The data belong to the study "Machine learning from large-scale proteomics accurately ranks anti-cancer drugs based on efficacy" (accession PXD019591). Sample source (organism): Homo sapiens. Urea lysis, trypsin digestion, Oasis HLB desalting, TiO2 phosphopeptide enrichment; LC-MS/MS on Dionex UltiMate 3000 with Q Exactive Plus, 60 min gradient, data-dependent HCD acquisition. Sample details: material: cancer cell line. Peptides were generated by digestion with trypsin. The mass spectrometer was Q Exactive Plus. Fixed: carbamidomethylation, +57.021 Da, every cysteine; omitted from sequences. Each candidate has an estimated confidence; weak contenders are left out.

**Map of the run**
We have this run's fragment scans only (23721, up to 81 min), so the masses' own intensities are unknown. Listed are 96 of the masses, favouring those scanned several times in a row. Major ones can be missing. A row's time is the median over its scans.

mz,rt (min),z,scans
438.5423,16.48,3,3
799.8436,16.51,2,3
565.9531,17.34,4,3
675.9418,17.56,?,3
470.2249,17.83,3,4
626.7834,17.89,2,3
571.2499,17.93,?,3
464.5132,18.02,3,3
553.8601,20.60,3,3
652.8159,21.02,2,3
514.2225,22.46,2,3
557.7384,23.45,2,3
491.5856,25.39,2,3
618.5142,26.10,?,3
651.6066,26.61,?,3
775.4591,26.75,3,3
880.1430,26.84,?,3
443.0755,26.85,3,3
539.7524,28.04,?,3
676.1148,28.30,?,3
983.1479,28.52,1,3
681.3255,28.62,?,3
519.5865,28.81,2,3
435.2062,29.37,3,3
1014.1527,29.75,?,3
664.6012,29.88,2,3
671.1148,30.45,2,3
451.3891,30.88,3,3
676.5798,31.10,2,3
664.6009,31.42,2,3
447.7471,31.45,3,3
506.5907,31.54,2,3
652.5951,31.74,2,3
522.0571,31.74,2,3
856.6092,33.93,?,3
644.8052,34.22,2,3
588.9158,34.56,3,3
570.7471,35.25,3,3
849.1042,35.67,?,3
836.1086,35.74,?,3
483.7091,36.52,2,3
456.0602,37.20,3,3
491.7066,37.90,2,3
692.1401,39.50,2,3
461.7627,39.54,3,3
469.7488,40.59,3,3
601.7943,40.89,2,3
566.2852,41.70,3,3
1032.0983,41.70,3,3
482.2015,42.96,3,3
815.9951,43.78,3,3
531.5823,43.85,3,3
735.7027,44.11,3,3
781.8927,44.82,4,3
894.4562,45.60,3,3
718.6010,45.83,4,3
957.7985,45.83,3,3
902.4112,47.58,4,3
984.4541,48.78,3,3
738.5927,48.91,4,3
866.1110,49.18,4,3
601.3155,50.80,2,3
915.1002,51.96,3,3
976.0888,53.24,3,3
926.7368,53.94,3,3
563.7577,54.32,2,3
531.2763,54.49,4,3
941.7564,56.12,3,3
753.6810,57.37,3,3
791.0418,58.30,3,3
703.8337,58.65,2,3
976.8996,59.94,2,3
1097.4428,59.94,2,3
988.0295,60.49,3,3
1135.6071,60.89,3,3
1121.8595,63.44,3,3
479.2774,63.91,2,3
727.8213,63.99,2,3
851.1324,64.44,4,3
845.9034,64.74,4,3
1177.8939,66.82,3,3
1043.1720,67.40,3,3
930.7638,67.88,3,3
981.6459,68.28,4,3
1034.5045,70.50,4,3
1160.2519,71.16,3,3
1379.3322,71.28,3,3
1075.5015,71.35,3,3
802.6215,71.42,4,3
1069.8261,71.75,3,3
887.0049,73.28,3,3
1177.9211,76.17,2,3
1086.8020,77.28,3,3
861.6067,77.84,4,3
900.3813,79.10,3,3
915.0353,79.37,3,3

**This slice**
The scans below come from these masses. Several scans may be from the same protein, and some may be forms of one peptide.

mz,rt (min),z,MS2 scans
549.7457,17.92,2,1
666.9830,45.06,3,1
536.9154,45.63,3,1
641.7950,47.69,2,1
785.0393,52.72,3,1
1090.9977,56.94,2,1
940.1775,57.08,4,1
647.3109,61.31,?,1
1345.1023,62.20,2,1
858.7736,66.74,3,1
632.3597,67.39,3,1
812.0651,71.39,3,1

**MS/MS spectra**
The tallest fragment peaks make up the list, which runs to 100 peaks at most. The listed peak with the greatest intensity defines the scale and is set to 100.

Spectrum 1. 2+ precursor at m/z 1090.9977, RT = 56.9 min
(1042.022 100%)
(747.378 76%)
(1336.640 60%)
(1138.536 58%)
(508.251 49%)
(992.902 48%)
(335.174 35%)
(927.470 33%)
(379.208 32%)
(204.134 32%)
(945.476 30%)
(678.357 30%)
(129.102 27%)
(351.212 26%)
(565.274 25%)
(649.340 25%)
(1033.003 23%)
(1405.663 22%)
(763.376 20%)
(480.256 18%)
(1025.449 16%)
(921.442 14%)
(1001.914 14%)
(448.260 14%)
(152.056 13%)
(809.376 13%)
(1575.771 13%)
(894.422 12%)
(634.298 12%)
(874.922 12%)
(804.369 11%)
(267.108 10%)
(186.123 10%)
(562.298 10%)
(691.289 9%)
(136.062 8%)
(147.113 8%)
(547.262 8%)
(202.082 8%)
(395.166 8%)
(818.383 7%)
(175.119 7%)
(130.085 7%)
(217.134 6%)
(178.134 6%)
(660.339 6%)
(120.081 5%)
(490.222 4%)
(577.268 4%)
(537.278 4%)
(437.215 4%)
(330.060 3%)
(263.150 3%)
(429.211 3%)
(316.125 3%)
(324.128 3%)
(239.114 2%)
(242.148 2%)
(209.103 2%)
What it could be:
1) LGAHEGLS[+79.9663]PTPFMNSNLMGK [0.99]
From: Transcription factor 12 (TCF12, Q99081)
Fragment ions: {"120.081": "imm(F)", "129.102": "y(1)-18", "130.085": "y(1)-17", "147.113": "y(1)", "186.123": "y(2)-18", "202.082": "int. NS", "204.134": "y(2)", "209.103": "int. AH", "239.114": "int. HE-28", "242.148": "b(3)", "267.108": "int. HE", "316.125": "int. NSN", "324.128": "int. HEG", "335.174": "y(3)", "351.212": "a(4)", "379.208": "b(4)", "395.166": "int. GAHE", "429.211": "int. NSNL", "437.215": "int. HEGL", "448.260": "y(4)", "480.256": "a(5)", "508.251": "b(5)", "537.278": "a(6)", "547.262": "b(6)-18", "562.298": "y(5)", "565.274": "b(6)", "649.340": "y(6)", "660.339": "b(7)-18", "678.357": "b(7)", "691.289": "int. PFMNSN", "747.378": "b(8)-98", "763.376": "y(7)", "818.383": "b(16)-98^2+", "874.922": "b(17)-98^2+", "894.422": "y(8)", "921.442": "y(17)-98^2+", "945.476": "b(10)-98", "1025.449": "b(10)-18", "1138.536": "y(10)", "1336.640": "y(12)", "1405.663": "y(13)-98", "1575.771": "y(15)-98"}

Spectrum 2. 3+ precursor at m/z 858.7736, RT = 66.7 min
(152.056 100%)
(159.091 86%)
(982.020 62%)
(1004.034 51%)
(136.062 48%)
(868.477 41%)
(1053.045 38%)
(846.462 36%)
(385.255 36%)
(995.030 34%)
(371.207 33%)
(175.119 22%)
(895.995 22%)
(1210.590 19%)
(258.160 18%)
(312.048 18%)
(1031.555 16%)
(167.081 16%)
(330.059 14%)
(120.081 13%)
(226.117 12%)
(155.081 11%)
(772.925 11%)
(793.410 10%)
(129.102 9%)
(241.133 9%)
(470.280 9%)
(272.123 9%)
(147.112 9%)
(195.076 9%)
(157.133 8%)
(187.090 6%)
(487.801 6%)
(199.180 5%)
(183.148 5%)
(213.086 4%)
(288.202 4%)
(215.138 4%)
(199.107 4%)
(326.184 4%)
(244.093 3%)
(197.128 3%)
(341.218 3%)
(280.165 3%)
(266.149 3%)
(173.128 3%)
What it could be:
1) LAWVGDVFTATPAEPRPLTS[+79.9663]PLR [0.70]
2) LAWVGDVFTATPAEPRPLT[+79.9663]SPLR [0.10]
3) LAWVGDVFTAT[+79.9663]PAEPRPLTSPLR [0.05]
From: Protein PRRC2A (PRRC2A, P48634)
Fragment ions, assuming the first: {"120.081": "imm(F)", "157.133": "a(2)", "159.091": "imm(W)", "175.119": "y(1)", "272.123": "int. VGD", "288.202": "y(2)", "371.207": "b(3)", "385.255": "y(3)", "470.280": "b(4)", "793.410": "y(14)^2+", "868.477": "y(16)-98^2+", "1004.034": "y(19)-98^2+"}

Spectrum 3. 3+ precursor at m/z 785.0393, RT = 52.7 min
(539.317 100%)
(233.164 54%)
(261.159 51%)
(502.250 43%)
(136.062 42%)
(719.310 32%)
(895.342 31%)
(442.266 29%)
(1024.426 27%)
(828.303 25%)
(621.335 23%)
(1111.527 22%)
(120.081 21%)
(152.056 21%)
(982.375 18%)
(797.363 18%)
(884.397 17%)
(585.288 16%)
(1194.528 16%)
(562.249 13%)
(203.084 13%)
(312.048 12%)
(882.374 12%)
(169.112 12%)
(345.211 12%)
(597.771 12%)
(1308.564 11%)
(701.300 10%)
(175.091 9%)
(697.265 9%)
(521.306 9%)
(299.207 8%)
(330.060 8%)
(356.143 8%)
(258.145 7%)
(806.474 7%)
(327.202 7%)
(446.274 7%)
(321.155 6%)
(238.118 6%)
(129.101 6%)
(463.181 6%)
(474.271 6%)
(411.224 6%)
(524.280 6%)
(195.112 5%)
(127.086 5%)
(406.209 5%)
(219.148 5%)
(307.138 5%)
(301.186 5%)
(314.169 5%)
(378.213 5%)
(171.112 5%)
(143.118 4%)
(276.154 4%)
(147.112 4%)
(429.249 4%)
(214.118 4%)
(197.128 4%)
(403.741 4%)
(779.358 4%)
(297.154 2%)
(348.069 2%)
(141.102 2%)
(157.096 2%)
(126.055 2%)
What it could be:
1) MPDEPEEPVVAVSS[+79.9663]PAVPPPTK [0.50]
2) MPDEPEEPVVAVS[+79.9663]SPAVPPPTK [0.40]
From: Bromodomain-containing protein 4 (BRD4, O60885)
Fragment ions, assuming the first: {"129.101": "y(1)-18", "147.112": "y(1)", "258.145": "int. AVS", "261.159": "y(5)-18^2+", "327.202": "y(3)-18", "345.211": "y(3)", "356.143": "int. EPE", "403.741": "y(8)^2+", "442.266": "y(4)", "521.306": "y(5)-18", "539.317": "y(5)", "697.265": "int. PDEPEE", "779.358": "precursor-17^3+", "806.474": "y(8)", "828.303": "b(7)", "1024.426": "b(9)", "1111.527": "y(21)^2+", "1194.528": "b(11)"}

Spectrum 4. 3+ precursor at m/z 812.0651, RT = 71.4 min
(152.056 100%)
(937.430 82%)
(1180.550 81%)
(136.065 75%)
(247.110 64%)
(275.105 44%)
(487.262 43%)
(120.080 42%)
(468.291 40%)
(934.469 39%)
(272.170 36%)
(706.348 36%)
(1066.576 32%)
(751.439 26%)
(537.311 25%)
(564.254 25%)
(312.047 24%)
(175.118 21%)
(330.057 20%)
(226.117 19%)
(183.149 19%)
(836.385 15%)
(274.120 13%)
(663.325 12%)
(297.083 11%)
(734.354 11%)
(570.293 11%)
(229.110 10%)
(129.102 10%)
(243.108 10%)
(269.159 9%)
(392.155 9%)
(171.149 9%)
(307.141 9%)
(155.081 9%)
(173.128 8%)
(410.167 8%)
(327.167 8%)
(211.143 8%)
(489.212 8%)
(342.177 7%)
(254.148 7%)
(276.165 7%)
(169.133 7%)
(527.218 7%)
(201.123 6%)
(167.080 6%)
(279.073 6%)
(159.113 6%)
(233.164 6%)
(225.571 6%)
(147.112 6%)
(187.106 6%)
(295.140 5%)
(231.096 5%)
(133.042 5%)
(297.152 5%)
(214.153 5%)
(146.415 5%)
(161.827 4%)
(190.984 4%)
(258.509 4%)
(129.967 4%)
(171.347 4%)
What it could be:
1) GPAAAAAGYGCPLLSDLTLS[+79.9663]PVPR [0.85]
2) another sequence or form [0.15]
From: Transcription factor Gibbin (AHDC1, Q5TGY3)
Fragment ions: {"133.042": "imm(C(cam))", "155.081": "b(2)", "175.118": "y(1)", "226.117": "b(3)", "269.159": "y(5)-98^2+", "272.170": "y(2)", "297.152": "b(4)", "468.291": "y(4)", "537.311": "y(5)-98", "751.439": "y(7)-98", "1066.576": "y(10)-98"}

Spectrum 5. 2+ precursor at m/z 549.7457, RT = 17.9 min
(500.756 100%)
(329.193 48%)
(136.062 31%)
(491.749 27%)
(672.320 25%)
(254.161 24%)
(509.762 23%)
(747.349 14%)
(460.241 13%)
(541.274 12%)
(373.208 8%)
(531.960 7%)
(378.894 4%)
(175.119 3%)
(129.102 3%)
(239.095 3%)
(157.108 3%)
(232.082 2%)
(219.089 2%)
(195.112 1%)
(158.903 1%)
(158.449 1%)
What it could be:
1) RPHS[+79.9663]PDGPR [0.99]
From: GRB10-interacting GYF protein 2 (GIGYF2, Q6Y7W6)
Fragment ions: {"157.108": "y(1)-18", "175.119": "y(1)", "254.161": "b(2)", "329.193": "y(3)", "373.208": "b(3)-18", "460.241": "b(4)-98", "500.756": "precursor-98^2+", "541.274": "y(5)", "672.320": "b(6)-98", "747.349": "y(7)-98"}

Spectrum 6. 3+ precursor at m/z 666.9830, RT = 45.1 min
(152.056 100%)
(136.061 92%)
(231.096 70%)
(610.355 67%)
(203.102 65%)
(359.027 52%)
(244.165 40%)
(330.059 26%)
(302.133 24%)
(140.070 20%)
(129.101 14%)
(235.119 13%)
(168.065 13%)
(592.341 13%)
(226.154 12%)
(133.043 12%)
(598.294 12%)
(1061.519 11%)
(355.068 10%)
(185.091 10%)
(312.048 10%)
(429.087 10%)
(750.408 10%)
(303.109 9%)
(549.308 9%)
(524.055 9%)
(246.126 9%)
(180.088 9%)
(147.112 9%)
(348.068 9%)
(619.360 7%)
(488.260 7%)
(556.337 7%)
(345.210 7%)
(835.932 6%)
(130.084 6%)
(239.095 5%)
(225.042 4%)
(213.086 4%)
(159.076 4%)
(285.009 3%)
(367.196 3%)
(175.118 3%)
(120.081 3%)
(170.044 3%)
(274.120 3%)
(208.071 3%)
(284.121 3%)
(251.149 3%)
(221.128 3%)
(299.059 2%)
What it could be:
1) TEAACLSAPHLAS[+79.9663]PPATPK [0.90]
From: Transcription factor Gibbin (AHDC1, Q5TGY3)
Fragment ions: {"129.101": "y(1)-18", "130.084": "y(1)-17", "133.043": "imm(C(cam))", "147.112": "y(1)", "203.102": "a(2)", "213.086": "b(2)-18", "226.154": "y(2)-18", "231.096": "b(2)", "244.165": "y(2)", "284.121": "b(3)-18", "302.133": "b(3)", "303.109": "int. AAC", "345.210": "y(3)", "367.196": "int. PPAT", "549.308": "y(11)-98^2+", "592.341": "y(6)-18", "598.294": "y(11)^2+", "610.355": "y(6)", "750.408": "y(8)-98", "835.932": "y(17)-98^2+"}

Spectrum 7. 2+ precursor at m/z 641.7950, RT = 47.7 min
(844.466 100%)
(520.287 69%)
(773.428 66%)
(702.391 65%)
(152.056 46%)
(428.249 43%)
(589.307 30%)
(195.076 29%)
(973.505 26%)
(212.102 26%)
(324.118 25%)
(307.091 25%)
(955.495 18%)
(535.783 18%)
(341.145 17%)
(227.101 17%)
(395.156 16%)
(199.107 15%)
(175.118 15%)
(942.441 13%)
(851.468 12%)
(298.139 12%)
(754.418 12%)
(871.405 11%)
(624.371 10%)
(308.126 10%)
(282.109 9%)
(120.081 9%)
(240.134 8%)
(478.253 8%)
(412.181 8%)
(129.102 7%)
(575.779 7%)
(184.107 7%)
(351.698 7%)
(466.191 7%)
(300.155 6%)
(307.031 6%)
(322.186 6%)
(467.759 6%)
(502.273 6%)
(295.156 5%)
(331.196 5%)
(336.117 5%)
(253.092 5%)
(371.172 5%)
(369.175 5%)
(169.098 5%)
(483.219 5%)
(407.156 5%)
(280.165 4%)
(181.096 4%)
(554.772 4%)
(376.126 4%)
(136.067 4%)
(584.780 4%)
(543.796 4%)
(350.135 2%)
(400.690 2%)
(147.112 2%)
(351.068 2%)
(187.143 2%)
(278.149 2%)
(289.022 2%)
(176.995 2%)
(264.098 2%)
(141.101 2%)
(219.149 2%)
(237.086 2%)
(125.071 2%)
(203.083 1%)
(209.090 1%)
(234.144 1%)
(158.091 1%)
What it could be:
1) NPEAALS[+79.9663]PTFR [0.99]
From: N(6)-adenosine-methyltransferase catalytic subunit METTL3 (METTL3, Q86U44)
Fragment ions: {"120.081": "imm(F)", "158.091": "y(1)-17", "175.118": "y(1)", "181.096": "int. PT-18", "184.107": "a(2)", "195.076": "b(2)-17", "199.107": "int. PT", "209.090": "int. PE-18", "212.102": "b(2)", "227.101": "int. PE", "295.156": "y(5)-98^2+", "298.139": "int. PEA", "322.186": "y(2)", "324.118": "b(3)-17", "341.145": "b(3)", "351.698": "y(6)-98^2+", "369.175": "int. PEAA", "395.156": "b(4)-17", "400.690": "y(6)^2+", "412.181": "b(4)", "466.191": "b(5)-17", "483.219": "b(5)", "502.273": "y(4)-18", "520.287": "y(4)", "535.783": "y(10)-98^2+", "589.307": "y(5)-98", "702.391": "y(6)-98", "773.428": "y(7)-98", "844.466": "y(8)-98", "871.405": "y(7)", "942.441": "y(8)", "973.505": "y(9)-98"}

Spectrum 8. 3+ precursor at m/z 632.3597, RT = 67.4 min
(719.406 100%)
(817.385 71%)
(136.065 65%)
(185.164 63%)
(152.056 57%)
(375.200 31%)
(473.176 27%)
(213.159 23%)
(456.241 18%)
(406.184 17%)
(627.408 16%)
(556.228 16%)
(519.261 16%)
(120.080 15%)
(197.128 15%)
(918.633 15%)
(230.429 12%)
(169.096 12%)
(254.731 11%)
What it could be:
1) IVLTSLPALAVPPPT[+79.9663]PTK [0.40]
2) IVLTSLPALAVPPPTPT[+79.9663]K [0.20]
3) another sequence or form [0.40]
From: Deformed epidermal autoregulatory factor 1 homolog (DEAF1, O75398), if the peptide is right
Fragment ions, assuming the first: {"169.096": "int. PA", "185.164": "a(2)", "197.128": "int. VP", "213.159": "b(2)", "473.176": "int. PPPT[+79.9663]", "627.408": "b(6)", "719.406": "y(7)-98", "817.385": "y(7)"}

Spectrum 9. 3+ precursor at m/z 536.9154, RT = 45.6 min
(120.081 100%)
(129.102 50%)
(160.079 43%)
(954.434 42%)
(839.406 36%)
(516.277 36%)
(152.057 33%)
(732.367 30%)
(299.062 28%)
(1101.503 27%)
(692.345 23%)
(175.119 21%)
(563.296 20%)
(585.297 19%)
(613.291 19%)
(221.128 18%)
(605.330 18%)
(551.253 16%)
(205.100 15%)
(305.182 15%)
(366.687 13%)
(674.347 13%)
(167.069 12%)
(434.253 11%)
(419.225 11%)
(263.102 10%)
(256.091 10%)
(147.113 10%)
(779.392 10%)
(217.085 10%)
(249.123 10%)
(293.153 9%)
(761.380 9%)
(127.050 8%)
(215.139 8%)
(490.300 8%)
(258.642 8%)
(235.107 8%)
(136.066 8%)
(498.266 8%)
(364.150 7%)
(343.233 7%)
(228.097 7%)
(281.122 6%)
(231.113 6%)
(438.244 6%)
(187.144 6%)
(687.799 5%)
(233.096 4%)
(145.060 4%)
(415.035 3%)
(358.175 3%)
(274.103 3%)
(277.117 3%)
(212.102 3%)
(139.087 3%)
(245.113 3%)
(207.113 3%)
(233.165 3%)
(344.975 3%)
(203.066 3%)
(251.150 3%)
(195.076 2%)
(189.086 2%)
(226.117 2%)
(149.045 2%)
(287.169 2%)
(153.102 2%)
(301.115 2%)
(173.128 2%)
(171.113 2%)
What it could be:
1) KLTFDSSFS[+79.9663]PNTGK [0.99]
From: Non-selective voltage-gated ion channel VDAC1 (VDAC1, P21796)
Fragment ions: {"120.081": "imm(F)", "129.102": "y(1)-18", "147.113": "y(1)", "258.642": "y(5)^2+", "287.169": "y(3)-18", "293.153": "y(6)-98^2+", "305.182": "y(3)", "343.233": "b(3)", "364.150": "int. TFD", "366.687": "y(7)-98^2+", "419.225": "y(4)", "490.300": "b(4)", "498.266": "y(5)-18", "516.277": "y(5)", "585.297": "y(6)-98", "605.330": "b(5)", "674.347": "b(6)-18", "732.367": "y(7)-98", "761.380": "b(7)-18", "779.392": "b(7)"}

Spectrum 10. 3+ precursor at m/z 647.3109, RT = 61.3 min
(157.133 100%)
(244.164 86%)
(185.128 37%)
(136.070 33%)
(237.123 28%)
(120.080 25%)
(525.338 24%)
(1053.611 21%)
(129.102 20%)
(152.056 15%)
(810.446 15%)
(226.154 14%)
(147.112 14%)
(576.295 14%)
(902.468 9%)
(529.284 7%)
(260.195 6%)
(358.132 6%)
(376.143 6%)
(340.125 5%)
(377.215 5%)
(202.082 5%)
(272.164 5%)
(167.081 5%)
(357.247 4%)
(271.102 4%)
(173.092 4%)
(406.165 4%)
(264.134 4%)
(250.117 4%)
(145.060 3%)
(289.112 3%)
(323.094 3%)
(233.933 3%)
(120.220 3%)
What it could be:
1) ALSSGGSITS[+79.9663]PPLS[+79.9663]PALPK [0.45]
2) ALSSGGS[+79.9663]ITSPPLS[+79.9663]PALPK [0.15]
3) ALSSGGSIT[+79.9663]SPPLS[+79.9663]PALPK [0.15]
4) ALSS[+79.9663]GGSITSPPLS[+79.9663]PALPK [0.10]
5) another sequence or form [0.15]
From: GRB10-interacting GYF protein 2 (GIGYF2, Q6Y7W6)
Fragment ions, assuming the first: {"129.102": "y(1)-18", "145.060": "int. SG", "147.112": "y(1)", "157.133": "a(2)", "185.128": "b(2)", "202.082": "int. SGG", "226.154": "y(2)-18", "244.164": "y(2)", "272.164": "b(3)", "289.112": "int. SSGG", "357.247": "y(3)", "525.338": "y(5)", "902.468": "y(8)"}

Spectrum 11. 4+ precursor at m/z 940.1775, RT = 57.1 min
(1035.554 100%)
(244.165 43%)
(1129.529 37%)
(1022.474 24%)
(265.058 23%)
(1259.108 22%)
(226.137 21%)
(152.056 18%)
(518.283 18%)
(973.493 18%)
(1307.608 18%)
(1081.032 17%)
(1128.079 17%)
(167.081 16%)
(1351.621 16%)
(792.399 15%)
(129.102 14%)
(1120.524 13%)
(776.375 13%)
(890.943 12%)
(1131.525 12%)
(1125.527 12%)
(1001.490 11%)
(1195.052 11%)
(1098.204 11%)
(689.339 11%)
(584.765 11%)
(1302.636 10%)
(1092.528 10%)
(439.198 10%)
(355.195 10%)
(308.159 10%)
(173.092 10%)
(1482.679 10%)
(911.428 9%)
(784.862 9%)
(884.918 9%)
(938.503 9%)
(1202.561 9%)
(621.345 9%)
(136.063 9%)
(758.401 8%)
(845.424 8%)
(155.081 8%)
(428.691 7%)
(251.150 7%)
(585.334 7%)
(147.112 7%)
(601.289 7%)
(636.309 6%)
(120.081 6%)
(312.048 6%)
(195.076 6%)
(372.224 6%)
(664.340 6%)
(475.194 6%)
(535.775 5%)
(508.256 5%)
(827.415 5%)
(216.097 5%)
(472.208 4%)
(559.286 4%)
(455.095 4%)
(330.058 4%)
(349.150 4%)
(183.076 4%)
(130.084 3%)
What it could be:
1) EAPS[+79.9663]PLMIHSPQMSQFQSLTHQS[+79.9663]PPQQNVQPK [0.80]
2) EAPS[+79.9663]PLMIHSPQMSQFQSLT[+79.9663]HQSPPQQNVQPK [0.05]
3) another sequence or form [0.15]
From: Bromodomain-containing protein 4 (BRD4, O60885)
Fragment ions, assuming the first: {"120.081": "imm(F)", "129.102": "y(1)-18", "130.084": "y(1)-17", "147.112": "y(1)", "173.092": "a(2)", "183.076": "b(2)-18", "216.097": "int. SQ", "244.165": "y(2)", "251.150": "int. IH", "265.058": "int. PS[+79.9663]", "355.195": "y(3)-17", "372.224": "y(3)", "475.194": "int. PS[+79.9663]PL", "518.283": "y(9)^2+", "585.334": "y(5)", "664.340": "int. PPQQNV", "784.862": "y(13)^2+", "884.918": "y(15)^2+", "938.503": "y(8)", "973.493": "y(17)-98^2+", "1022.474": "y(17)^2+", "1035.554": "y(9)", "1081.032": "y(19)-98^2+", "1202.561": "y(10)", "1259.108": "y(22)-98^2+", "1302.636": "y(23)-98^2+", "1351.621": "y(23)^2+"}

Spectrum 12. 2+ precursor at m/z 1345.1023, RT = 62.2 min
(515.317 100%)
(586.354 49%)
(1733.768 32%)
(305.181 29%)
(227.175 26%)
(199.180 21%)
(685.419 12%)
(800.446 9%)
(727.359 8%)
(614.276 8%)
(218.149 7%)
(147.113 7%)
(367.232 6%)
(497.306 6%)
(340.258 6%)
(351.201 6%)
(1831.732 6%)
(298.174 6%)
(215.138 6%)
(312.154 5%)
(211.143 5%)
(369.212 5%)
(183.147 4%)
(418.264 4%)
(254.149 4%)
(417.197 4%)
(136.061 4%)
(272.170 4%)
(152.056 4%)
What it could be:
1) LILTDSGSAPTFCS[+79.9663]DDEDVAPLSAK [0.65]
2) LILTDSGSAPT[+79.9663]FCSDDEDVAPLSAK [0.25]
From: Protein FAM193A (FAM193A, P78312)
Fragment ions, assuming the first: {"147.113": "y(1)", "183.147": "int. PL-28", "199.180": "a(2)", "211.143": "int. PL", "215.138": "int. LT", "218.149": "y(2)", "227.175": "b(2)", "298.174": "int. PLS", "305.181": "y(3)", "340.258": "b(3)", "369.212": "int. APLS", "417.197": "int. LTDS", "418.264": "y(4)", "497.306": "y(5)-18", "515.317": "y(5)", "586.354": "y(6)", "685.419": "y(7)", "800.446": "y(8)", "1733.768": "y(16)-98", "1831.732": "y(16)"}

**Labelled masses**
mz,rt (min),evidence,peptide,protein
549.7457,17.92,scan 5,RPHS[+79.9663]PDGPR,GIGYF2
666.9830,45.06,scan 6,TEAACLSAPHLAS[+79.9663]PPATPK,AHDC1
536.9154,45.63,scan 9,KLTFDSSFS[+79.9663]PNTGK,VDAC1
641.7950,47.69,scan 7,NPEAALS[+79.9663]PTFR,METTL3
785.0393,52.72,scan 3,MPDEPEEPVVAVSS[+79.9663]PAVPPPTK (site uncertain),BRD4
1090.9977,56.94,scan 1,LGAHEGLS[+79.9663]PTPFMNSNLMGK,TCF12
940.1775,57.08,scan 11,EAPS[+79.9663]PLMIHSPQMSQFQSLTHQS[+79.9663]PPQQNVQPK (site uncertain),BRD4
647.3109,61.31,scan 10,ALSSGGSITS[+79.9663]PPLS[+79.9663]PALPK (site uncertain),GIGYF2
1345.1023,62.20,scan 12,LILTDSGSAPTFCS[+79.9663]DDEDVAPLSAK (site uncertain),FAM193A
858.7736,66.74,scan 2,LAWVGDVFTATPAEPRPLTS[+79.9663]PLR (site uncertain),PRRC2A
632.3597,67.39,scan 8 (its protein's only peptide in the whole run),IVLTSLPALAVPPPT[+79.9663]PTK (only a guess),"DEAF1, if the peptide is right (rests on one peptide)"
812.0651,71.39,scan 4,GPAAAAAGYGCPLLSDLTLS[+79.9663]PVPR,AHDC1

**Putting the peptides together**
- Scans 3 and 11: 2 peptides of Bromodomain-containing protein 4 (BRD4, O60885). These scans cover residues 457-478 and 1061-1092 of its 1362 residues.
- Scans 4 and 6: 2 peptides of Transcription factor Gibbin (AHDC1, Q5TGY3). These scans cover residues 1495-1513 and 1530-1553 of its 1603 residues.
- Scans 5 and 10: 2 peptides of GRB10-interacting GYF protein 2 (GIGYF2, Q6Y7W6). These scans cover residues 17-35 and 233-241 of its 1299 residues.